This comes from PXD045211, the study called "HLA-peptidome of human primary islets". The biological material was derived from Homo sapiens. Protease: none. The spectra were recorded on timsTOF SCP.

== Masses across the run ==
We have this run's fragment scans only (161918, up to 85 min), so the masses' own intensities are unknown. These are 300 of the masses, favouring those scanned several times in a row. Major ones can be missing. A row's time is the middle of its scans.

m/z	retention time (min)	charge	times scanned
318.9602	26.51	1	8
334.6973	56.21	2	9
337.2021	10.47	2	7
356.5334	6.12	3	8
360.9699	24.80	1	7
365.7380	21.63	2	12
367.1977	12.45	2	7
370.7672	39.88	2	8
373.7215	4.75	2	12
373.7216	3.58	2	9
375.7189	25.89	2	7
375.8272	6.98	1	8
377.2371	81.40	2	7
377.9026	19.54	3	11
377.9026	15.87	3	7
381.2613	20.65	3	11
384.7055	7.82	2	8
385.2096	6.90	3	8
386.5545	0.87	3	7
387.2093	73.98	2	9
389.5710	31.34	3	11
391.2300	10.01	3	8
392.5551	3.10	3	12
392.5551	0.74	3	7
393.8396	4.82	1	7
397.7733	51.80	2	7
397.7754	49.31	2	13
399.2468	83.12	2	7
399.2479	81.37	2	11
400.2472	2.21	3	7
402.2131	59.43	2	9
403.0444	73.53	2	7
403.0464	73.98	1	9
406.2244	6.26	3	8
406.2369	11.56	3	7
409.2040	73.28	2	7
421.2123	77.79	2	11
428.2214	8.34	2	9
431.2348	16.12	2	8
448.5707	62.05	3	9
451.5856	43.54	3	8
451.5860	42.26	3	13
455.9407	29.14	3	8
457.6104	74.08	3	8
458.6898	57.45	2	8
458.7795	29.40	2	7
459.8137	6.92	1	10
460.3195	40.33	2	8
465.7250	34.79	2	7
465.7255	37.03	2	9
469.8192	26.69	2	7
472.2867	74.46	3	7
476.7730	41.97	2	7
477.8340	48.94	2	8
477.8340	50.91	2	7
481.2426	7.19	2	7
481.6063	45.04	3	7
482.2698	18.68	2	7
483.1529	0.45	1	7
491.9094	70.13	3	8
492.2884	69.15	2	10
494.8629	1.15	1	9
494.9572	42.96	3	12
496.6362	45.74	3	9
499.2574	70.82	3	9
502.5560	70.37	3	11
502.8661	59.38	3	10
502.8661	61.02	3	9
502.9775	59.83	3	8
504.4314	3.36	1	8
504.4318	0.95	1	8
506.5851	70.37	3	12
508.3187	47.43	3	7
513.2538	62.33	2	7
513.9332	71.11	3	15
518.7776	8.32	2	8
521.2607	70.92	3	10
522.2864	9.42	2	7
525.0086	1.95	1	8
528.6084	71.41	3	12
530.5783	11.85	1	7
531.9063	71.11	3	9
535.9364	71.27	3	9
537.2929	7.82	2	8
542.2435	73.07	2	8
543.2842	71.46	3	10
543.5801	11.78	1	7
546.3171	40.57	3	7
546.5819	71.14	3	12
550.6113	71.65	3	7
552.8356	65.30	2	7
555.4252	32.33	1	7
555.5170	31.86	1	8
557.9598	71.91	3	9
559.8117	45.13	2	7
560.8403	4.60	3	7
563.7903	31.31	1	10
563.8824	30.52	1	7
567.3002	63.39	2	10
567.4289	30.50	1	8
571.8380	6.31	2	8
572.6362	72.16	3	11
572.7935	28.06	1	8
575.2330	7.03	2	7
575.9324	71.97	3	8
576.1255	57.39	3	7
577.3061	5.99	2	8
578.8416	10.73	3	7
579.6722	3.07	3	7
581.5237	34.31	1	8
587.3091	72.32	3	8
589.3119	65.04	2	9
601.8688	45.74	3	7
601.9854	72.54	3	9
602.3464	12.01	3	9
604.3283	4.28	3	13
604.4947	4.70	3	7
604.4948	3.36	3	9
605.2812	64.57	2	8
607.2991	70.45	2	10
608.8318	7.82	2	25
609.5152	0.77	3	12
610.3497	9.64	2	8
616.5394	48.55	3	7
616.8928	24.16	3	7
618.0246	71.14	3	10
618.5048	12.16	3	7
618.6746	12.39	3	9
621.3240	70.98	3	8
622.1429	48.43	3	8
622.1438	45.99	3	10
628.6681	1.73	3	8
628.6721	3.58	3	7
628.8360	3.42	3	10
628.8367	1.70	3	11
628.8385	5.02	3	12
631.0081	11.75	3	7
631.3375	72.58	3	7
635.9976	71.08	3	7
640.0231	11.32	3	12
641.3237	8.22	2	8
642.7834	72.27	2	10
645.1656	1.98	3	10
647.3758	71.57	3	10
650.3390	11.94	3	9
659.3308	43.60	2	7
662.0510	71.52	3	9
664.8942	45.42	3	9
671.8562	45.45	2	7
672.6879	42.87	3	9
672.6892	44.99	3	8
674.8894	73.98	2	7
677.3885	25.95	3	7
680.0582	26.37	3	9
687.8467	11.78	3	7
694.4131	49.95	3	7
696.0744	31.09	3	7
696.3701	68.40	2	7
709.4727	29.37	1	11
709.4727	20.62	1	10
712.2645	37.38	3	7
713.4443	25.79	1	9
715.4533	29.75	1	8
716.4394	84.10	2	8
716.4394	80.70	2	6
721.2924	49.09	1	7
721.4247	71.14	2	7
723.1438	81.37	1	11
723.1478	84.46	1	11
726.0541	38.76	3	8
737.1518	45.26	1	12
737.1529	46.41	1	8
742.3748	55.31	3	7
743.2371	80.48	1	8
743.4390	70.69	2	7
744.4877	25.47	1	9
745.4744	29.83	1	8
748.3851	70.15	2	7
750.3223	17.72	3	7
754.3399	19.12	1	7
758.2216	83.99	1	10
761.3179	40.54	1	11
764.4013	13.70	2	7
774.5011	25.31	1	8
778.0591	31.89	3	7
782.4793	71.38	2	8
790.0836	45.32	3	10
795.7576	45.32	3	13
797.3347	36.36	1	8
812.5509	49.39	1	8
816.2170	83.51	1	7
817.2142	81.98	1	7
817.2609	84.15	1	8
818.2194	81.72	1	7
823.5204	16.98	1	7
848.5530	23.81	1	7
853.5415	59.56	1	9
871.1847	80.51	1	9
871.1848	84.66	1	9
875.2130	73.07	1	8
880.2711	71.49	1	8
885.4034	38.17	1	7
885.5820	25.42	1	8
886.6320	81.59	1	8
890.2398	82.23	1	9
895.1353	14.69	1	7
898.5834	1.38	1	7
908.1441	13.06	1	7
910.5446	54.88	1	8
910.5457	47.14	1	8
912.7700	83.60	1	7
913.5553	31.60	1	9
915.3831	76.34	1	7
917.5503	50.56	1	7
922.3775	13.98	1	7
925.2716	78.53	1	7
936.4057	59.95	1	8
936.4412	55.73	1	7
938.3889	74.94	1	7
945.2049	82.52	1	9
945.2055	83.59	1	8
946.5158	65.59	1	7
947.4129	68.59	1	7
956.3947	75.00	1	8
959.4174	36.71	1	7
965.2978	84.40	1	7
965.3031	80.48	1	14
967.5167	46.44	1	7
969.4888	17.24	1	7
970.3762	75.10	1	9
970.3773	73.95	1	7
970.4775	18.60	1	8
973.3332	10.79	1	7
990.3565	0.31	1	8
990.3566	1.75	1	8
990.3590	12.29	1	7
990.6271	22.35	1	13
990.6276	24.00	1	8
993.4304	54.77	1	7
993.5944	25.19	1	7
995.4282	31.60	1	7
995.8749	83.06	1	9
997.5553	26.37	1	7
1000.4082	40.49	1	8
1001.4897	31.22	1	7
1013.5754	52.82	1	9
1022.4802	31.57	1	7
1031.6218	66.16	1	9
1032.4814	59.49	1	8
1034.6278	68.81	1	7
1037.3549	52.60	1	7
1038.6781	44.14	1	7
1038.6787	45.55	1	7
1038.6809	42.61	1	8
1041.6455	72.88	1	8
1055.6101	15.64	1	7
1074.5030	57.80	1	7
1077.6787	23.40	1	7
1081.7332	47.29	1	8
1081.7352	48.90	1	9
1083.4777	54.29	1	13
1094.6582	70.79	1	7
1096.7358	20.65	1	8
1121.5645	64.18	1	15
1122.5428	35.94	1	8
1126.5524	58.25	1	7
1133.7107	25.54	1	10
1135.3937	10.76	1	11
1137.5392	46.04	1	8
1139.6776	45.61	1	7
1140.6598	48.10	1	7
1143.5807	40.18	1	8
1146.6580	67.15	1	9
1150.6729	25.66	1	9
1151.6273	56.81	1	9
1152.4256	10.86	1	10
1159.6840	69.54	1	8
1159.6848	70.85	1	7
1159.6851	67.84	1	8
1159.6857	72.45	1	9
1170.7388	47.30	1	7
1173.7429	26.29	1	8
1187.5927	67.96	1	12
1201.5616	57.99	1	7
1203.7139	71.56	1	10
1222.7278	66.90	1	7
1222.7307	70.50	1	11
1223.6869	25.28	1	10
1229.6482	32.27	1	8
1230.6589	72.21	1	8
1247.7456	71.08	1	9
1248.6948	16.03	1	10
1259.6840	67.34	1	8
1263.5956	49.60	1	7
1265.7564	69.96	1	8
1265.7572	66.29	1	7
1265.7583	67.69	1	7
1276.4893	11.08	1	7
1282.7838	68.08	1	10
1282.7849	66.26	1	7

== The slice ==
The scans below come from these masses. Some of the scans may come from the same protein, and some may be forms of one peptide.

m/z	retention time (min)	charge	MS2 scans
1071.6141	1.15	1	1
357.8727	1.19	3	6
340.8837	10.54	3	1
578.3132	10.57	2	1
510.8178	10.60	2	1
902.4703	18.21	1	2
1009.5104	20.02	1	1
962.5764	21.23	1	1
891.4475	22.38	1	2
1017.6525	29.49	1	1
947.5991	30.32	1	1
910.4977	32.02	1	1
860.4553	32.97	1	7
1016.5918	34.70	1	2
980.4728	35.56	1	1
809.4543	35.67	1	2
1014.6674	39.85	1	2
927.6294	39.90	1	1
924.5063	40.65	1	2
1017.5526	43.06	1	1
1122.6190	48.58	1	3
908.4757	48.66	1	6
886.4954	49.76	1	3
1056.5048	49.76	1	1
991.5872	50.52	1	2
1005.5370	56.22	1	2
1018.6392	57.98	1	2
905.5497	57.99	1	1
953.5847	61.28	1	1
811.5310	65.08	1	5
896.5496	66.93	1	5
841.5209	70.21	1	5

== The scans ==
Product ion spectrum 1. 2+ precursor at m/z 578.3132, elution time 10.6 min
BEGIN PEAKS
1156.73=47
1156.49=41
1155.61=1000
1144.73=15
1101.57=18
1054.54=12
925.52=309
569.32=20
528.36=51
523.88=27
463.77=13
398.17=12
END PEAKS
Marked peaks: 1155.61 = precursor+, 925.52 = y8+, 528.36 = y4+, 569.32 = precursor-H2O++, 398.17 = internal-PNAD, 1054.54 = y9+
Plausible peptides:
1. TEPNADPRKK (highly likely, 90%)
From: Importin-7 (IPO7, O95373)

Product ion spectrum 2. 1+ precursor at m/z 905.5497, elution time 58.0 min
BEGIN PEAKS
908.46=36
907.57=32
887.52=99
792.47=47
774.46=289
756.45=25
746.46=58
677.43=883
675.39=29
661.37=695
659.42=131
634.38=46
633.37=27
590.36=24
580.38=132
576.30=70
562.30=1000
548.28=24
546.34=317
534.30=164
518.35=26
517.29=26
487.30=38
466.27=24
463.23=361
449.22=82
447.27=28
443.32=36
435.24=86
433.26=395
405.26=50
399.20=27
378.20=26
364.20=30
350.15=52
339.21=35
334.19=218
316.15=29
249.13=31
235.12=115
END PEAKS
Marked peaks: 562.30 = b5+, 677.43 = y6+, 661.37 = b6+, 433.26 = internal-PHVV, 463.23 = b4+, 546.34 = internal-PHVVL, 774.46 = b7+, 334.19 = internal-PHV, 534.30 = a5+, 580.38 = y5+, 235.12 = internal-PH, 435.24 = a4+, 449.22 = internal-DPHV, 746.46 = a7+, 350.15 = internal-DPH, 792.47 = y7+, 443.32 = y4+, 633.37 = a6+
Plausible peptides:
1. LDPHVVLL (almost certain, 99%)
From: Nuclear pore complex protein Nup88 (NUP88, Q99567)

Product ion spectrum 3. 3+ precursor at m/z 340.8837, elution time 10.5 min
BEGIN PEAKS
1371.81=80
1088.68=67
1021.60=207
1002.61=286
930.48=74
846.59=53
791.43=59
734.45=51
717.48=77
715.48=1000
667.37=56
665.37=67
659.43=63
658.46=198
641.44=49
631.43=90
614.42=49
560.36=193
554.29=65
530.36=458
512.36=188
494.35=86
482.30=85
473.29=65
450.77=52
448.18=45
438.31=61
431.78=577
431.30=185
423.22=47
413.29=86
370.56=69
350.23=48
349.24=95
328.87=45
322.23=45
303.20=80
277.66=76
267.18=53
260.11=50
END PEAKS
Marked peaks: 715.48 = y7+, 431.78 = y8++, 530.36 = y5+, 658.46 = y6+, 431.30 = y4+, 413.29 = y4-H2O+, 482.30 = y9++, 303.20 = y3+, 641.44 = y6-NH3+
Plausible peptides:
1. GTFGKVKVGK (almost certain, 99%)
From: 5'-AMP-activated protein kinase catalytic subunit alpha-1 (PRKAA1, Q13131)

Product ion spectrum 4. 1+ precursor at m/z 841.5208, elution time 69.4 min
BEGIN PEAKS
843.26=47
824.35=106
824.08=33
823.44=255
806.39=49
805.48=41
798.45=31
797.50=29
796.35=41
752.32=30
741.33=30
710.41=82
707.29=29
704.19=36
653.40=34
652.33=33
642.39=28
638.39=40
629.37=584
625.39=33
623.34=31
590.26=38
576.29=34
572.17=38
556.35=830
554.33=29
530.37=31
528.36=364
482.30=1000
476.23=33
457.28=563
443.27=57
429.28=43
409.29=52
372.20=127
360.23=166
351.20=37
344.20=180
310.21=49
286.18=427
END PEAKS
Marked peaks: 482.30 = y5+, 556.35 = b5+, 629.37 = y6+, 457.28 = b4+, 286.18 = y3+, 528.36 = a5+, 344.20 = internal-VFP, 360.23 = b3+, 443.27 = internal-VFPV, 429.28 = a4+, 351.20 = internal-PVPG, 653.40 = b6+
Plausible peptides:
1. IVFPVPGI (almost certain, 99%)
From: Inositol 1,4,5-trisphosphate-gated calcium channel ITPR3 (ITPR3, Q14573)

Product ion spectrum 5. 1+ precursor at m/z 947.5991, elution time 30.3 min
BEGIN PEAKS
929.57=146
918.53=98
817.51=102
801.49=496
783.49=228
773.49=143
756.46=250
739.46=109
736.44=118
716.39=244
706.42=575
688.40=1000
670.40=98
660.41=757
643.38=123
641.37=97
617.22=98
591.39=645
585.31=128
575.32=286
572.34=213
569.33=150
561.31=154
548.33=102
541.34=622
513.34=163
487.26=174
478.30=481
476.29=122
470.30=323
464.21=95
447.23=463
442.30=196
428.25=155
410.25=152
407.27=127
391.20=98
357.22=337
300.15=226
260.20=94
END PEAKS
Marked peaks: 688.40 = b6+, 660.41 = a6+, 591.39 = y5+, 541.34 = b5+, 706.42 = y6+, 801.49 = b7+, 478.30 = y4+, 447.23 = internal-DLAF, 357.22 = b3+, 470.30 = b4+, 783.49 = b7-H2O+, 442.30 = a4+, 513.34 = a5+, 428.25 = internal-KDLA, 773.49 = a7+, 407.27 = y3+, 670.40 = b6-H2O+, 260.20 = y2+
Plausible peptides:
1. LKDLAFLK (almost certain, 99%)
From: SLC35A4 upstream open reading frame protein (SLC35A4, L0R6Q1)

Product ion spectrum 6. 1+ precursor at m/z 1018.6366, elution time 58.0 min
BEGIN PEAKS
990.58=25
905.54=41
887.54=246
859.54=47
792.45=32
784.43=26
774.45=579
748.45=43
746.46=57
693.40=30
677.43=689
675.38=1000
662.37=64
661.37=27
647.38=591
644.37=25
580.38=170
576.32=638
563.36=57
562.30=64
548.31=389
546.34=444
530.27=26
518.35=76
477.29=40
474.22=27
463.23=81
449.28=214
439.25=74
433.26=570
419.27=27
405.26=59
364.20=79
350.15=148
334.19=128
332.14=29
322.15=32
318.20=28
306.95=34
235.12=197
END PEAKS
Compared with scan 2, this peptide measures about 113.09 Da heavier. The peaks in common include scan 2's y5+, y6+ and y7+. Shifted by that mass: scan 2's b4+ to 576.32 (b5+ here), b5+ to 675.38 (b6+ here), b6+ to 774.45 (b7+ here), b7+ to 887.54 (b8+ here).
Marked peaks: 675.38 = b6+, 677.43 = y6+, 576.32 = b5+, 647.38 = a6+, 774.45 = b7+, 433.26 = internal-PHVV, 546.34 = internal-PHVVL, 548.31 = a5+, 887.54 = b8+, 235.12 = internal-PH, 580.38 = y5+, 350.15 = internal-DPH, 334.19 = internal-PHV, 463.23 = internal-LDPH, 439.25 = b4+, 746.46 = a7+, 859.54 = a8+, 905.54 = y8+, 792.45 = y7+
Plausible peptides:
1. ILDPHVVLL (almost certain, 99%)
From: Nuclear pore complex protein Nup88 (NUP88, Q99567)

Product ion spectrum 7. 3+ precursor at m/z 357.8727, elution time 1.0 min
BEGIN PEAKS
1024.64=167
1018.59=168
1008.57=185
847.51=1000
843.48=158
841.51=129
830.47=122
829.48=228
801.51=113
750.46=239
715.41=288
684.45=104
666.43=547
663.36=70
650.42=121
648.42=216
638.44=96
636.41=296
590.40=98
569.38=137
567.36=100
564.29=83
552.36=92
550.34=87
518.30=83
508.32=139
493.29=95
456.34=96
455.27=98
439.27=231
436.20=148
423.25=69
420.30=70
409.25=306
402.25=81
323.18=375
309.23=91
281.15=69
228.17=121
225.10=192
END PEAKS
Marked peaks: 847.51 = y7+, 666.43 = internal-PNKVKV, 323.18 = b6-H2O++, 409.25 = y3+, 636.41 = y5+, 750.46 = y6+, 439.27 = internal-PNKV, 225.10 = b2+, 436.20 = b4+, 508.32 = y4+, 228.17 = internal-KV, 567.36 = internal-PNKVK, 564.29 = b5+, 663.36 = b6+, 281.15 = y2+
Plausible peptides:
1. SHPNKVKVY (almost certain, 99%)
From: Filamin-A (FLNA, P21333)

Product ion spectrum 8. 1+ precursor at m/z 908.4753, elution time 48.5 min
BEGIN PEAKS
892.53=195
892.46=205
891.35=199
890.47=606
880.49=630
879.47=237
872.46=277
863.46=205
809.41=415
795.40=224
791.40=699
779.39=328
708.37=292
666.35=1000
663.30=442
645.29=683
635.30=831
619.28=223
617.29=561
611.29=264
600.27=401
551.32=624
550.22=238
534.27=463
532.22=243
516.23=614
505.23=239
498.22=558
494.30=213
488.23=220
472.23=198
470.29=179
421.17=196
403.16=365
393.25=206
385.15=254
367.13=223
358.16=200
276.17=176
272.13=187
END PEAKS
Marked peaks: 666.35 = y6+, 635.30 = a6+, 791.40 = b7+, 645.29 = b6-H2O+, 551.32 = y5+, 516.23 = b5+, 890.47 = precursor-H2O+, 498.22 = b5-H2O+, 663.30 = b6+, 795.40 = y7+, 488.23 = a5+, 494.30 = y4+, 393.25 = y3+, 358.16 = b3+, 421.17 = internal-DGTF, 276.17 = internal-FK
Plausible peptides:
1. LEDGTFKV (almost certain, 99%)
From: NmrA-like family domain-containing protein 1 (NMRAL1, Q9HBL8)

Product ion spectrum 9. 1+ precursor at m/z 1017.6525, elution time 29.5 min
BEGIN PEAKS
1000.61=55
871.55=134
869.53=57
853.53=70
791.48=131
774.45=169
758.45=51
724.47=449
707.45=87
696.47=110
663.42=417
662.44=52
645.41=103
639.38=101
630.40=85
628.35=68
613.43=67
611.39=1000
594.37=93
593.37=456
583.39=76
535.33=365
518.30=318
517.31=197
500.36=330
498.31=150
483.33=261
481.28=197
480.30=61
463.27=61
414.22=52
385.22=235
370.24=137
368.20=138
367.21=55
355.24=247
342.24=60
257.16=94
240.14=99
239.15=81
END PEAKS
Marked peaks: 611.39 = b5+, 593.37 = b5-H2O+, 724.47 = b6+, 663.42 = y5+, 535.33 = y4+, 518.30 = y4-NH3+, 483.33 = b4+, 355.24 = b3+, 385.22 = internal-QKQ, 517.31 = y4-H2O+, 774.45 = y6-NH3+, 498.31 = internal-IQKQ, 370.24 = internal-IQK, 871.55 = b7+, 791.48 = y6+, 696.47 = a6+, 257.16 = internal-QK, 594.37 = b5-NH3+, 707.45 = b6-NH3+, 583.39 = a5+, 853.53 = b7-H2O+, 1000.61 = precursor-NH3+
Plausible peptides:
1. LIQKQIFK (almost certain, 99%)
From: Importin-7 (IPO7, O95373)

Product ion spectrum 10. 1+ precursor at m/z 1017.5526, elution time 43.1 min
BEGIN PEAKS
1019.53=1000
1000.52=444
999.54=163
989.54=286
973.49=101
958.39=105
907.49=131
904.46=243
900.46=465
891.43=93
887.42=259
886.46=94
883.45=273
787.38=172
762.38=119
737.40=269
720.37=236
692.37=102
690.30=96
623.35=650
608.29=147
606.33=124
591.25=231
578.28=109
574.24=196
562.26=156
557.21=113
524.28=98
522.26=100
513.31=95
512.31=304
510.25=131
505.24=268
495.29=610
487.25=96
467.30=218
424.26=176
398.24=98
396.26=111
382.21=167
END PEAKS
Marked peaks: 623.35 = b6+, 495.29 = b5+, 900.46 = b8+, 1000.52 = precursor-NH3+, 883.45 = b8-NH3+, 737.40 = b7+, 505.24 = y4-H2O+, 887.42 = y8-NH3+, 904.46 = y8+, 720.37 = b7-NH3+, 467.30 = a5+, 424.26 = b4+, 382.21 = internal-PVNA, 999.54 = precursor-H2O+, 606.33 = b6-NH3+, 396.26 = a4+
Plausible peptides:
1. LPVNAQNYV (almost certain, 99%)
From: Adenylosuccinate synthetase isozyme 2 (ADSS2, P30520)

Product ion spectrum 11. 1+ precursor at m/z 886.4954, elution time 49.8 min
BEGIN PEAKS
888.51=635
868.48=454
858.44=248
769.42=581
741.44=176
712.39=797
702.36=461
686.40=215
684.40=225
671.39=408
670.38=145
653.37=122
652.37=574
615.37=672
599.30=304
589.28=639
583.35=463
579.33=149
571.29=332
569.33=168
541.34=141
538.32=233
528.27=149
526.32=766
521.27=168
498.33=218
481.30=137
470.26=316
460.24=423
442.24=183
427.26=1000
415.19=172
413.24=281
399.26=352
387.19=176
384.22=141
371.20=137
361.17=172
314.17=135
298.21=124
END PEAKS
Marked peaks: 427.26 = b4+, 712.39 = b7+, 526.32 = b5+, 589.28 = y6+, 583.35 = b6+, 702.36 = y7+, 868.48 = precursor-H2O+, 460.24 = y5+, 399.26 = a4+, 684.40 = a7+, 498.33 = a5+, 415.19 = internal-EVGE, 361.17 = y4+, 298.21 = b3+
Plausible peptides:
1. ALIEVGEGV (almost certain, 99%)
From: Paraneoplastic antigen-like protein 8A (PNMA8A, Q86V59)

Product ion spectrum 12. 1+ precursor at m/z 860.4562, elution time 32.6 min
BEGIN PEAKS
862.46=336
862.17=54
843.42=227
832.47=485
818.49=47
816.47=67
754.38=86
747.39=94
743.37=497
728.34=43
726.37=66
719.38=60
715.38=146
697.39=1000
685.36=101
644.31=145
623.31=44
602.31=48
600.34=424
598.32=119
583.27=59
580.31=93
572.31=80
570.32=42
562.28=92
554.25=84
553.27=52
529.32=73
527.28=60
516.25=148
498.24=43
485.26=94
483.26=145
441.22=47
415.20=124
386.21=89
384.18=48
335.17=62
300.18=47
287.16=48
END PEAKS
Marked peaks: 697.39 = y7+, 743.37 = b7+, 600.34 = y6+, 843.42 = precursor-NH3+, 516.25 = b5+, 715.38 = a7+, 483.26 = internal-PGTQV, 644.31 = b6+, 415.20 = b4+, 485.26 = y5-H2O+, 580.31 = internal-PPGTQV, 498.24 = b5-H2O+
Plausible peptides:
1. YPPGTQVV (almost certain, 99%)
From: Pleckstrin homology domain-containing family B member 2 (PLEKHB2, Q96CS7)

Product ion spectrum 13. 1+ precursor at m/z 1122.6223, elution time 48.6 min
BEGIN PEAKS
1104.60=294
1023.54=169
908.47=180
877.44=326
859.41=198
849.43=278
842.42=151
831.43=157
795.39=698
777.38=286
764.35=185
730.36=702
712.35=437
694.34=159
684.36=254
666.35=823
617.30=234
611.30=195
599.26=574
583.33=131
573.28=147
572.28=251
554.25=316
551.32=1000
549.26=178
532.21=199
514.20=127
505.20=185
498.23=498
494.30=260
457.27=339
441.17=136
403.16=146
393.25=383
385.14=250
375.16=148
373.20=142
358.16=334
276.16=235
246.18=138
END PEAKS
Compared with scan 8, the neutral mass is about 214.15 Da heavier. Recurring here: scan 8's y3+, y4+, y5+, y6+ and y7+. Moved by the same mass: scan 8's b5+ to 730.36 (b7+ here), b6+ to 877.44 (b8+ here).
Marked peaks: 551.32 = y5+, 666.35 = y6+, 730.36 = b7+, 795.39 = y7+, 712.35 = b7-H2O+, 393.25 = y3+, 457.27 = b4+, 358.16 = internal-LED, 877.44 = b8+, 1104.60 = precursor-H2O+, 777.38 = y7-H2O+, 849.43 = a8+, 494.30 = y4+, 859.41 = b8-H2O+, 611.30 = b6-H2O+, 908.47 = y8+, 246.18 = y2+
Plausible peptides:
1. TLLEDGTFKV (almost certain, 99%)
From: NmrA-like family domain-containing protein 1 (NMRAL1, Q9HBL8)

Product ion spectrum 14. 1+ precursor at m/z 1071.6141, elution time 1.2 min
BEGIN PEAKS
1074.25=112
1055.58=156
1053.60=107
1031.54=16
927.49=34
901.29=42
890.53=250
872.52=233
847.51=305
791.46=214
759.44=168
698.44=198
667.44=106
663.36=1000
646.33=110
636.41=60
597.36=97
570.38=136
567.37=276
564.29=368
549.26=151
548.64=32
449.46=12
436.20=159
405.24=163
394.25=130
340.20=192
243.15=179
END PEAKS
Same neutral mass as scan 7, in a different charge state and at about the same time. Recurring here: scan 7's b4+, b5+, b6+, y5+ and y7+.
Marked peaks: 663.36 = b6+, 564.29 = b5+, 847.51 = y7+, 567.37 = internal-PNKVK, 890.53 = b8+, 872.52 = b8-H2O+, 791.46 = b7+, 340.20 = internal-PNK, 243.15 = internal-NK, 436.20 = b4+, 646.33 = b6-NH3+, 1053.60 = precursor-H2O+, 636.41 = y5+
Plausible peptides:
1. SHPNKVKVY (almost certain, 99%)
From: Filamin-A (FLNA, P21333)

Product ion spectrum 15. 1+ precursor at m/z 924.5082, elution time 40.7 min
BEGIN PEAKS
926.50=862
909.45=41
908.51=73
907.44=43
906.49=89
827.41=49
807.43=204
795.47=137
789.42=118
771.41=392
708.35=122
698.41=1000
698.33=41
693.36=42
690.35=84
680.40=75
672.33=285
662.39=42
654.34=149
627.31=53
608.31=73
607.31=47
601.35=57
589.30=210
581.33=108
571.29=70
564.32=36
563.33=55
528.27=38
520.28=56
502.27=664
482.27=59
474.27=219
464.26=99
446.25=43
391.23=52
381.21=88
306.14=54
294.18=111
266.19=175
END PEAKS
Marked peaks: 698.41 = y7+, 502.27 = b5-H2O+, 589.30 = b6-H2O+, 807.43 = b8+, 795.47 = y8+, 708.35 = b7+, 789.42 = b8-H2O+, 294.18 = internal-PPV, 581.33 = internal-PPVSTV, 906.49 = precursor-H2O+, 381.21 = internal-PPVS, 690.35 = b7-H2O+, 680.40 = y7-H2O+, 482.27 = internal-PPVST, 601.35 = y6+, 520.28 = b5+, 391.23 = internal-PPPV, 607.31 = b6+
Plausible peptides:
1. EPPPVSTVV (almost certain, 99%)
From: Tensin-3 (TNS3, Q68CZ2)

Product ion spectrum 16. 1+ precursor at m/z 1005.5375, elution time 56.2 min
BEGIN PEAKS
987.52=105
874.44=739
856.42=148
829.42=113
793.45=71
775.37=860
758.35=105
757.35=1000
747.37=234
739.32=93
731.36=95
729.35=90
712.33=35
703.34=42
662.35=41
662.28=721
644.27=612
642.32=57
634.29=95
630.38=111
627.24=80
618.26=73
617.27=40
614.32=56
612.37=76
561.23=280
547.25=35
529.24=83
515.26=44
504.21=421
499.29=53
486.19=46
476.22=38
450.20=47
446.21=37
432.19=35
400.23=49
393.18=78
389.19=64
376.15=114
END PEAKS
Marked peaks: 757.35 = b7-H2O+, 775.37 = b7+, 874.44 = b8+, 662.28 = b6+, 644.27 = b6-H2O+, 504.21 = b4+, 561.23 = b5+, 747.37 = a7+, 856.42 = b8-H2O+, 376.15 = b3+, 630.38 = y6+, 758.35 = b7-NH3+, 987.52 = precursor-H2O+, 634.29 = a6+, 612.37 = y6-H2O+, 793.45 = y7+, 389.19 = internal-PYQ, 450.20 = internal-YQGT, 476.22 = a4+, 446.21 = internal-PYQG, 547.25 = internal-PYQGT
Plausible peptides:
1. DPYQGTIVL (almost certain, 99%)
From: Methionine synthase (MTR, Q99707)

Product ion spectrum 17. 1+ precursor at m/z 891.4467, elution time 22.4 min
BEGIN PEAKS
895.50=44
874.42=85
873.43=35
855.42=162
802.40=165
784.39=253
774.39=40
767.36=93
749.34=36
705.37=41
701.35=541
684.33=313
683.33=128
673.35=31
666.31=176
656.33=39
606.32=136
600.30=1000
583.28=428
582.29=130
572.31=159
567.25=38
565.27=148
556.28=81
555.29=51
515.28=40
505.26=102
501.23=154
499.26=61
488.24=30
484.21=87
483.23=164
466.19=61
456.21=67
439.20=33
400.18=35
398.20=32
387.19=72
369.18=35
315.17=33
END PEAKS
Marked peaks: 600.30 = b6+, 701.35 = b7+, 583.28 = b6-NH3+, 684.33 = b7-NH3+, 784.39 = b8-H2O+, 802.40 = b8+, 483.23 = b5-H2O+, 572.31 = a6+, 501.23 = b5+, 606.32 = y6+, 582.29 = b6-H2O+, 683.33 = b7-H2O+, 505.26 = y5+, 484.21 = b5-NH3+, 874.42 = precursor-NH3+, 387.19 = b4+, 705.37 = y7+, 774.39 = a8+, 369.18 = b4-H2O+, 873.43 = precursor-H2O+, 315.17 = internal-VTN, 673.35 = a7+, 488.24 = y5-NH3+
Plausible peptides:
1. GEVTNVTTA (almost certain, 99%)
From: Nuclear receptor-binding protein (NRBP1, Q9UHY1)

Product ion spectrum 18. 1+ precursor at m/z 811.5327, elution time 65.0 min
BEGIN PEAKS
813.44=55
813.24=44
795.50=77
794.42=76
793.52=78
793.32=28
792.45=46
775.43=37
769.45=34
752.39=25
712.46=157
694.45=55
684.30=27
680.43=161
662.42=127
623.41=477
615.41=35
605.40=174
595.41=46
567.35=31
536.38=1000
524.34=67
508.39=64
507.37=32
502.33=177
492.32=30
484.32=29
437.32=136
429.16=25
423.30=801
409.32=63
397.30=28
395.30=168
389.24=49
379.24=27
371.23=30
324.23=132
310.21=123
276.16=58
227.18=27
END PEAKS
Marked peaks: 536.38 = b5+, 423.30 = b4+, 623.41 = b6+, 502.33 = y5+, 605.40 = b6-H2O+, 395.30 = a4+, 680.43 = b7+, 712.46 = y7+, 437.32 = internal-PIIL, 324.23 = internal-PII, 662.42 = b7-H2O+, 310.21 = b3+, 793.52 = precursor-H2O+, 524.34 = internal-PIILS, 508.39 = a5+, 276.16 = y3+, 694.45 = y7-H2O+, 389.24 = y4+, 615.41 = y6+, 371.23 = y4-H2O+, 484.32 = y5-H2O+, 227.18 = internal-II
Plausible peptides:
1. VPIILSGI (almost certain, 99%)
From: MAX gene-associated protein (MGA, Q8IWI9)

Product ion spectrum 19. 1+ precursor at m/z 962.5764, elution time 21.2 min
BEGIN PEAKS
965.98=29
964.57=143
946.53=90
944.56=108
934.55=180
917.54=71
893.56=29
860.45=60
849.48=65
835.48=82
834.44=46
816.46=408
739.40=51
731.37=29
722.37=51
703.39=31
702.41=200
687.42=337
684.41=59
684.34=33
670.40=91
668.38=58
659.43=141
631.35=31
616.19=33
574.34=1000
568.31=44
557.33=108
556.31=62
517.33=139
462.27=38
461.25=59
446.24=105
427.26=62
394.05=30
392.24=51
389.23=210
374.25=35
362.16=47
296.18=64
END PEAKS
Marked peaks: 574.34 = b5+, 816.46 = b7+, 687.42 = b6+, 389.23 = b3+, 702.41 = y6+, 659.43 = a6+, 517.33 = y4+, 944.56 = precursor-H2O+, 557.33 = y5-NH3+, 446.24 = b4+, 670.40 = b6-NH3+, 849.48 = y7+, 461.25 = internal-FQGK, 684.41 = y6-H2O+
Plausible peptides:
1. IFQGKLEK (almost certain, 99%)
From: Phospholipid-transporting ATPase VB (ATP10B, O94823)

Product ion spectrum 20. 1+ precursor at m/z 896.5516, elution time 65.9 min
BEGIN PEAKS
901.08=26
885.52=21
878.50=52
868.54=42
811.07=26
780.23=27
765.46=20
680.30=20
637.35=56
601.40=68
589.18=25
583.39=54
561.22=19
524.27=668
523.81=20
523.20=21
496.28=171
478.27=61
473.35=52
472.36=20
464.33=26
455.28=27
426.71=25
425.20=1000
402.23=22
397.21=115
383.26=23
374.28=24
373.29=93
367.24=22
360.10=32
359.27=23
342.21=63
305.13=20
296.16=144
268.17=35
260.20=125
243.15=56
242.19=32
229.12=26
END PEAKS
Marked peaks: 425.20 = b4+, 524.27 = b5+, 496.28 = a5+, 296.16 = b3+, 260.20 = y2+, 397.21 = a4+, 373.29 = y3+, 601.40 = y5+, 342.21 = internal-LEV, 637.35 = b6+, 583.39 = y5-H2O+, 268.17 = a3+, 242.19 = y2-H2O+, 455.28 = internal-LEVL, 229.12 = internal-EV, 472.36 = y4+, 765.46 = b7+
Plausible peptides:
1. (-17.03)-QALEVLKI (almost certain, 99%)
From: Adenylyltransferase and sulfurtransferase MOCS3 (MOCS3, O95396)

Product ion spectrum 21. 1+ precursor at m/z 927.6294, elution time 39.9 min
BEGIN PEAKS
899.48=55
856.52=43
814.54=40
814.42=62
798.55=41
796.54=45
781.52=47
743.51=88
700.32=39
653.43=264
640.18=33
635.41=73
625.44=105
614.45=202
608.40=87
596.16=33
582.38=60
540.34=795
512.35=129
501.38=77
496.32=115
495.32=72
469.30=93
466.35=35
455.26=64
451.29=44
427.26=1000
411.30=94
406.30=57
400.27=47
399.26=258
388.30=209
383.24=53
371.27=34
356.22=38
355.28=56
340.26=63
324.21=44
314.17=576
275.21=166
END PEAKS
Marked peaks: 427.26 = b4+, 540.34 = b5+, 314.17 = b3+, 653.43 = b6+, 399.26 = a4+, 388.30 = y3+, 614.45 = y5+, 275.21 = y2+, 512.35 = a5+, 625.44 = a6+, 469.30 = internal-EILL, 743.51 = y6+, 501.38 = y4+, 635.41 = b6-H2O+, 340.26 = internal-ILL, 355.28 = internal-LLK, 400.27 = a4+ M+1, 781.52 = b7+, 796.54 = y7-H2O+, 814.54 = y7+, 356.22 = internal-EIL
Plausible peptides:
1. LAEILLKK (almost certain, 99%)
From: Importin-7 (IPO7, O95373) (or a close relative)

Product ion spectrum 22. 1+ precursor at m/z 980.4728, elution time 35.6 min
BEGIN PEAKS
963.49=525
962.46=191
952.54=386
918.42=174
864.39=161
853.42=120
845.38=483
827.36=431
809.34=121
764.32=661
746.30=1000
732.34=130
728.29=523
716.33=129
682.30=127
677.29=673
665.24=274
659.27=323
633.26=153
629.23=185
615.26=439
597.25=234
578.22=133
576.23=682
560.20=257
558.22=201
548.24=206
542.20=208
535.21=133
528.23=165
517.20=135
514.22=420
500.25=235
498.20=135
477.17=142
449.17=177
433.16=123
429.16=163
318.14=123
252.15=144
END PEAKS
Marked peaks: 746.30 = b7-H2O+, 576.23 = b5+, 677.29 = b6+, 764.32 = b7+, 845.38 = b8-H2O+, 659.27 = b6-H2O+, 548.24 = a5+, 558.22 = b5-H2O+, 962.46 = precursor-H2O+, 429.16 = b4-H2O+, 477.17 = internal-MTDE, 732.34 = y7-H2O+, 433.16 = internal-DETS
Plausible peptides:
1. VMTDETSVV (highly likely, 90%)
From: Pleckstrin homology domain-containing family B member 2 (PLEKHB2, Q96CS7)

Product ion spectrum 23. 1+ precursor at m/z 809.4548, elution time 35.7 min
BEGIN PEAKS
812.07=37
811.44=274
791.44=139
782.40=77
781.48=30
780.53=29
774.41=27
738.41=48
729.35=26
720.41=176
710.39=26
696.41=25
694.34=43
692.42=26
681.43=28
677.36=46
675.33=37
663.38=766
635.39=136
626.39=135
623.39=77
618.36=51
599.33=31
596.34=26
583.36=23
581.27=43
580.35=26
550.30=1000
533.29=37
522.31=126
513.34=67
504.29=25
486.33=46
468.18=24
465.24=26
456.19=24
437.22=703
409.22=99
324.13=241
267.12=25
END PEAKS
Marked peaks: 550.30 = b5+, 663.38 = b6+, 437.22 = b4+, 324.13 = b3+, 720.41 = b7+, 791.44 = precursor-H2O+, 635.39 = a6+, 522.31 = a5+, 409.22 = a4+, 623.39 = y6+, 486.33 = y5+, 692.42 = a7+
Plausible peptides:
1. GEHLLLGA (more likely than not, 80%)
2. ADHLLLQ (less likely, 15%)
From: Hepatocyte nuclear factor 4-alpha (HNF4A, P41235) (or a close relative), if the peptide is right

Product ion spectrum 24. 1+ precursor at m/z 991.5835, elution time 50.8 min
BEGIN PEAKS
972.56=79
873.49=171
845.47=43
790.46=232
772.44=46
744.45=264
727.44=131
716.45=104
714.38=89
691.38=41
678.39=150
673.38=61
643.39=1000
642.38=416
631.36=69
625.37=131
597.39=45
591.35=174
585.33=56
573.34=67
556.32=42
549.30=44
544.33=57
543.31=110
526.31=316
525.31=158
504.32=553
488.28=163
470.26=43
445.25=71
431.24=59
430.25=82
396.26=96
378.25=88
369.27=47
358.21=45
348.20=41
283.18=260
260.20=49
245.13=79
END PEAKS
Marked peaks: 504.32 = y4+, 591.35 = y5+, 488.28 = b5+, 678.39 = y6+, 714.38 = b7-H2O+, 445.25 = internal-SPFL, 573.34 = y5-H2O+, 585.33 = b6+, 260.20 = y2+, 358.21 = internal-PFL, 845.47 = b8+, 470.26 = b5-H2O+
Plausible peptides:
1. SLLSSPFLK (almost certain, 99%)
From: SLC35A4 upstream open reading frame protein (SLC35A4, L0R6Q1)

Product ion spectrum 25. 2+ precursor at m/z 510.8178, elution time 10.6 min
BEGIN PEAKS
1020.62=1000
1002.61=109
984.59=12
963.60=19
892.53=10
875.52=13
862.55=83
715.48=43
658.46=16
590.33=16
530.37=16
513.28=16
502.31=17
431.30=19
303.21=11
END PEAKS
Same neutral mass as scan 3, in a different charge state and at about the same time. The peaks in common include that scan's y3+, y4+, y5+, y6+ and y7+.
Marked peaks: 1020.62 = precursor+, 862.55 = y8+, 715.48 = y7+, 431.30 = y4+, 963.60 = y9+, 502.31 = precursor-NH3++, 530.37 = y5+, 658.46 = y6+, 590.33 = b6+, 303.21 = y3+
Plausible peptides:
1. GTFGKVKVGK (almost certain, 99%)
From: 5'-AMP-activated protein kinase catalytic subunit alpha-1 (PRKAA1, Q13131)

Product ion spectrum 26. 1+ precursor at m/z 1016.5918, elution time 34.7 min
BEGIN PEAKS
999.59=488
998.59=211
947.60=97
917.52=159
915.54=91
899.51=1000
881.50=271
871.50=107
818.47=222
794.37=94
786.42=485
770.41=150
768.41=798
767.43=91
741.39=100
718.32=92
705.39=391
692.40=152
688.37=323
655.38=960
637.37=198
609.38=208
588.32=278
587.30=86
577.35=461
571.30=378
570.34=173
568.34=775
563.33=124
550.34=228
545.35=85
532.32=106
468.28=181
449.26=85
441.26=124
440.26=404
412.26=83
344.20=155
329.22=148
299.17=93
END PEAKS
Marked peaks: 899.51 = b8+, 655.38 = b6+, 768.41 = b7-H2O+, 568.34 = b5+, 999.59 = precursor-NH3+, 786.42 = b7+, 577.35 = y5+, 440.26 = b4+, 705.39 = y6+, 688.37 = y6-NH3+, 881.50 = b8-H2O+, 550.34 = b5-H2O+, 818.47 = y7+, 998.59 = precursor-H2O+, 637.37 = b6-H2O+, 344.20 = y3-H2O+, 441.26 = b4+ M+1, 871.50 = a8+, 915.54 = y8+, 412.26 = a4+
Plausible peptides:
1. TPLQKSMIV (almost certain, 99%)
From: Phospholipid-transporting ATPase VB (ATP10B, O94823)

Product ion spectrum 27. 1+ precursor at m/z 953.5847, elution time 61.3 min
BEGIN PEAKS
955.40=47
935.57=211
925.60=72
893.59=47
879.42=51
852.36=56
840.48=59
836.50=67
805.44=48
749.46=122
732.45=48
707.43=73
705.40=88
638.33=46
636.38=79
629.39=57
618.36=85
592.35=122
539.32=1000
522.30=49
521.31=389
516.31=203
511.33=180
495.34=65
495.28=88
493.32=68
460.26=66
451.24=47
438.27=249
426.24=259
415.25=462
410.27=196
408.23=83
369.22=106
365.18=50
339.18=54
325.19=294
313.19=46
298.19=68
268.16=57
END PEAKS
Marked peaks: 539.32 = b5+, 415.25 = y4+, 521.31 = b5-H2O+, 325.19 = b3+, 426.24 = internal-PNLT, 438.27 = b4+, 935.57 = precursor-H2O+, 516.31 = y5+, 410.27 = a4+, 511.33 = a5+, 749.46 = b7+, 618.36 = b6-H2O+, 636.38 = b6+, 836.50 = b8+, 840.48 = y8+, 629.39 = y6+, 522.30 = b5-NH3+, 732.45 = b7-NH3+
Plausible peptides:
1. LPNLTPLSV (almost certain, 99%)
From: E3 ubiquitin-protein ligase TRIM32 (TRIM32, Q13049)

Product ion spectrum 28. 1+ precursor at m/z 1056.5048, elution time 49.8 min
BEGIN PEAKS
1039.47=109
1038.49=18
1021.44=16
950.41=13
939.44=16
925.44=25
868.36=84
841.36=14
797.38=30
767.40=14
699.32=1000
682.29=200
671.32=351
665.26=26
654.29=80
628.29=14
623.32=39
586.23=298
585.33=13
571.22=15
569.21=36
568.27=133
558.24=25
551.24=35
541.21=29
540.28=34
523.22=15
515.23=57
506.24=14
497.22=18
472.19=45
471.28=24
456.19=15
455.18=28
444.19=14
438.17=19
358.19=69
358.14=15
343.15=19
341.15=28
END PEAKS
Marked peaks: 699.32 = b6+, 671.32 = a6+, 586.23 = b5+, 682.29 = b6-NH3+, 568.27 = internal-PNENI, 1039.47 = precursor-NH3+, 358.19 = y3+, 472.19 = b4+, 569.21 = b5-NH3+, 341.15 = internal-PNE, 455.18 = internal-PNEN, 558.24 = a5+, 471.28 = y4+, 343.15 = b3+, 1038.49 = precursor-H2O+, 456.19 = internal-PNEN M+1, 358.14 = internal-NEN, 444.19 = a4+, 585.33 = y5+
Plausible peptides:
1. MPNENIPEL (almost certain, 99%)
From: Nuclear receptor-binding protein (NRBP1, Q9UHY1)

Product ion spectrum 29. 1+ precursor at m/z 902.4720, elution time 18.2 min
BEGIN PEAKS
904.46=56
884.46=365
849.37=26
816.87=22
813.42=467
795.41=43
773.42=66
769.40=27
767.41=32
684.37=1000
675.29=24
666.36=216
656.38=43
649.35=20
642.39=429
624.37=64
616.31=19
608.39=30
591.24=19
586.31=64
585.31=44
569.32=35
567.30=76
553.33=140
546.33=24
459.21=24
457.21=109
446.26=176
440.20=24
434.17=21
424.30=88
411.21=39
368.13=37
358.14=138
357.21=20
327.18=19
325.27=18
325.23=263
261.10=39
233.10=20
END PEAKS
Marked peaks: 684.37 = b6+, 813.42 = b7+, 642.39 = y6+, 884.46 = precursor-H2O+, 325.23 = internal-PVK, 666.36 = b6-H2O+, 446.26 = y4+, 553.33 = internal-PVKVE, 358.14 = b3+, 457.21 = b4+, 424.30 = internal-PVKV, 567.30 = b5-H2O+, 773.42 = y7+, 624.37 = y6-H2O+, 585.31 = b5+, 656.38 = a6+, 795.41 = b7-H2O+, 261.10 = b2+, 233.10 = a2+, 357.21 = internal-KVE
Plausible peptides:
1. EMPVKVEA (almost certain, 99%)
From: Importin-7 (IPO7, O95373) (or a close relative)

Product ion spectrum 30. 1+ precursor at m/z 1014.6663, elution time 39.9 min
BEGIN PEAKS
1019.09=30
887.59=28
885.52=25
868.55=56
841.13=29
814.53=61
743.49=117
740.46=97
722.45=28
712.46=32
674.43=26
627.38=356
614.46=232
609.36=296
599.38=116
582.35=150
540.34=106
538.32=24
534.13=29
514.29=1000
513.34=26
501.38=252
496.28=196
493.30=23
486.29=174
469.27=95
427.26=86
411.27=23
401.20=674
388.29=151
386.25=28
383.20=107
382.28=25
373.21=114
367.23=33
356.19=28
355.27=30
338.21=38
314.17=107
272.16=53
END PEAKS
Against scan 21, this peptide measures about 87.04 Da heavier. Shared peaks include that scan's y3+, y4+, y5+, y6+ and y7+. Moved by the same mass: scan 21's b3+ to 401.20 (b4+ here), b4+ to 514.29 (b5+ here), b5+ to 627.38 (b6+ here), b6+ to 740.46 (b7+ here), b7+ to 868.55 (b8+ here).
Marked peaks: 514.29 = b5+, 401.20 = b4+, 627.38 = b6+, 609.36 = b6-H2O+, 501.38 = y4+, 614.46 = y5+, 496.28 = b5-H2O+, 486.29 = a5+, 388.29 = y3+, 743.49 = y6+, 599.38 = a6+, 373.21 = a4+, 383.20 = b4-H2O+, 314.17 = internal-LAE, 740.46 = b7+, 427.26 = internal-LAEI, 814.53 = y7+, 868.55 = b8+, 272.16 = b3+, 712.46 = a7+, 355.27 = internal-LLK, 722.45 = b7-H2O+
Plausible peptides:
1. SLAEILLKK (almost certain, 99%)
From: Importin-7 (IPO7, O95373) (or a close relative)

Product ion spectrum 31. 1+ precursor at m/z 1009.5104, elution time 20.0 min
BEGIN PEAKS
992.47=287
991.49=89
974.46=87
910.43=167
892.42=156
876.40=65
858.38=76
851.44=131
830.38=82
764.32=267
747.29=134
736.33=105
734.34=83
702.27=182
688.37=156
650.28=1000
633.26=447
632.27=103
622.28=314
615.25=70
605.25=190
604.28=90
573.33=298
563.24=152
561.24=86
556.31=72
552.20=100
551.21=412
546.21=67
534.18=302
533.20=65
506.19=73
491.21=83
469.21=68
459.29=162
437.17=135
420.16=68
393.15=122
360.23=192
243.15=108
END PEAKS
Marked peaks: 650.28 = b6+, 633.26 = b6-NH3+, 551.21 = b5+, 622.28 = a6+, 534.18 = b5-NH3+, 573.33 = y5+, 992.47 = precursor-NH3+, 764.32 = b7+, 360.23 = y3+, 459.29 = y4+, 892.42 = b8+, 688.37 = y6+, 437.17 = b4+, 747.29 = b7-NH3+, 851.44 = y7+, 393.15 = internal-YDN, 243.15 = internal-NK, 736.33 = a7+, 632.27 = b6-H2O+, 991.49 = precursor-H2O+, 556.31 = y5-NH3+, 533.20 = b5-H2O+
Plausible peptides:
1. SAYDNVNKV (almost certain, 99%)
From: Mitogen-activated protein kinase 1 (MAPK1, P28482)

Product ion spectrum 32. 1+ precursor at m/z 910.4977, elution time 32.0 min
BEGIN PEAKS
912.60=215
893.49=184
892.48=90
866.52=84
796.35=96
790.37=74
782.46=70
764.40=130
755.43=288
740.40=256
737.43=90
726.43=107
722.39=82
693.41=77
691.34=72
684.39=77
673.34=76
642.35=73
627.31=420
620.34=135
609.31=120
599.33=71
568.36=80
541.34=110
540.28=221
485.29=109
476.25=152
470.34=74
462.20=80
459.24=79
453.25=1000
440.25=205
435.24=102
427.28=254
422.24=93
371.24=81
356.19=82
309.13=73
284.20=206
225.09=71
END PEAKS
Marked peaks: 453.25 = y4+, 627.31 = y6+, 755.43 = b8+, 740.40 = y7+, 540.28 = y5+, 284.20 = b3+, 440.25 = b5-H2O+, 893.49 = precursor-NH3+, 609.31 = y6-H2O+, 435.24 = y4-H2O+, 737.43 = b8-H2O+, 892.48 = precursor-H2O+, 356.19 = y3+, 722.39 = y7-H2O+, 371.24 = b4+
Plausible peptides:
1. AVLSSPLSH (highly likely, 90%)
2. VALSSSPIH (less likely, 10%)
From: von Willebrand factor (VWF, P04275)

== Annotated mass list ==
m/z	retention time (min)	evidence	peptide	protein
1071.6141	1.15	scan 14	SHPNKVKVY	FLNA
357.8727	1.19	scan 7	SHPNKVKVY	FLNA
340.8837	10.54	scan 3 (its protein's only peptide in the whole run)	GTFGKVKVGK	PRKAA1 (rests on one peptide)
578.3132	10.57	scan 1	TEPNADPRKK	IPO7
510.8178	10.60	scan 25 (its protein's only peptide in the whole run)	GTFGKVKVGK	PRKAA1 (rests on one peptide)
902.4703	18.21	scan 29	EMPVKVEA	IPO7 (or a close relative)
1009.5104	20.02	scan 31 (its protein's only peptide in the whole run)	SAYDNVNKV	MAPK1 (rests on one peptide)
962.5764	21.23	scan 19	IFQGKLEK	ATP10B
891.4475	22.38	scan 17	GEVTNVTTA	NRBP1
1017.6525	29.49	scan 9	LIQKQIFK	IPO7
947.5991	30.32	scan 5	LKDLAFLK	SLC35A4
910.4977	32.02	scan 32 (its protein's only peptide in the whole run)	AVLSSPLSH	VWF (rests on one peptide)
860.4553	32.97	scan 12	YPPGTQVV	PLEKHB2
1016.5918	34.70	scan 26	TPLQKSMIV	ATP10B
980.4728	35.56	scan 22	VMTDETSVV	PLEKHB2
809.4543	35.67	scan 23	GEHLLLGA (uncertain)	HNF4A (or a close relative), if the peptide is right
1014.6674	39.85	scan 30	SLAEILLKK	IPO7 (or a close relative)
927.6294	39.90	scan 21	LAEILLKK	IPO7 (or a close relative)
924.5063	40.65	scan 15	EPPPVSTVV	TNS3
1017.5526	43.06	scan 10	LPVNAQNYV	ADSS2
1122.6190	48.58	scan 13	TLLEDGTFKV	NMRAL1
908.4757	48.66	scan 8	LEDGTFKV	NMRAL1
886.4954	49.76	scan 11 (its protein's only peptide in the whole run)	ALIEVGEGV	PNMA8A (rests on one peptide)
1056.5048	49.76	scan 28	MPNENIPEL	NRBP1
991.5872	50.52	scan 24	SLLSSPFLK	SLC35A4
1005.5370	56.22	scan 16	DPYQGTIVL	MTR
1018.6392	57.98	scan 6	ILDPHVVLL	NUP88
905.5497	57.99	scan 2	LDPHVVLL	NUP88
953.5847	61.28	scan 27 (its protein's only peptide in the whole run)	LPNLTPLSV	TRIM32 (rests on one peptide)
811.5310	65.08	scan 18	VPIILSGI	MGA
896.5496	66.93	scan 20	(-17.03)-QALEVLKI	MOCS3
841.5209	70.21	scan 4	IVFPVPGI	ITPR3

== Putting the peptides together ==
- Scans 1, 9, 21, 29 and 30: 5 peptides of Importin-7 (IPO7, O95373). These scans cover residues 198-205, 420-429, 438-446 and 510-517 of its 1038 residues. 3 of the peptides could also come from a close relative.
- Scans 2 and 6: 2 peptides of Nuclear pore complex protein Nup88 (NUP88, Q99567). These scans cover residues 183-191 of its 741 residues.
- Scans 5 and 24: 2 peptides of SLC35A4 upstream open reading frame protein (SLC35A4, L0R6Q1). These scans cover residues 11-18 and 41-49 of its 103 residues.
- Scans 8 and 13: 2 peptides of NmrA-like family domain-containing protein 1 (NMRAL1, Q9HBL8). These scans cover residues 23-32 of its 299 residues.
- Scans 12 and 22: 2 peptides of Pleckstrin homology domain-containing family B member 2 (PLEKHB2, Q96CS7). These scans cover residues 118-126 and 153-160 of its 222 residues.
- Scans 17 and 28: 2 peptides of Nuclear receptor-binding protein (NRBP1, Q9UHY1). These scans cover residues 248-256 and 481-489 of its 535 residues.
- Scans 19 and 26: 2 peptides of Phospholipid-transporting ATPase VB (ATP10B, O94823). These scans cover residues 1006-1013 and 1031-1039 of its 1461 residues.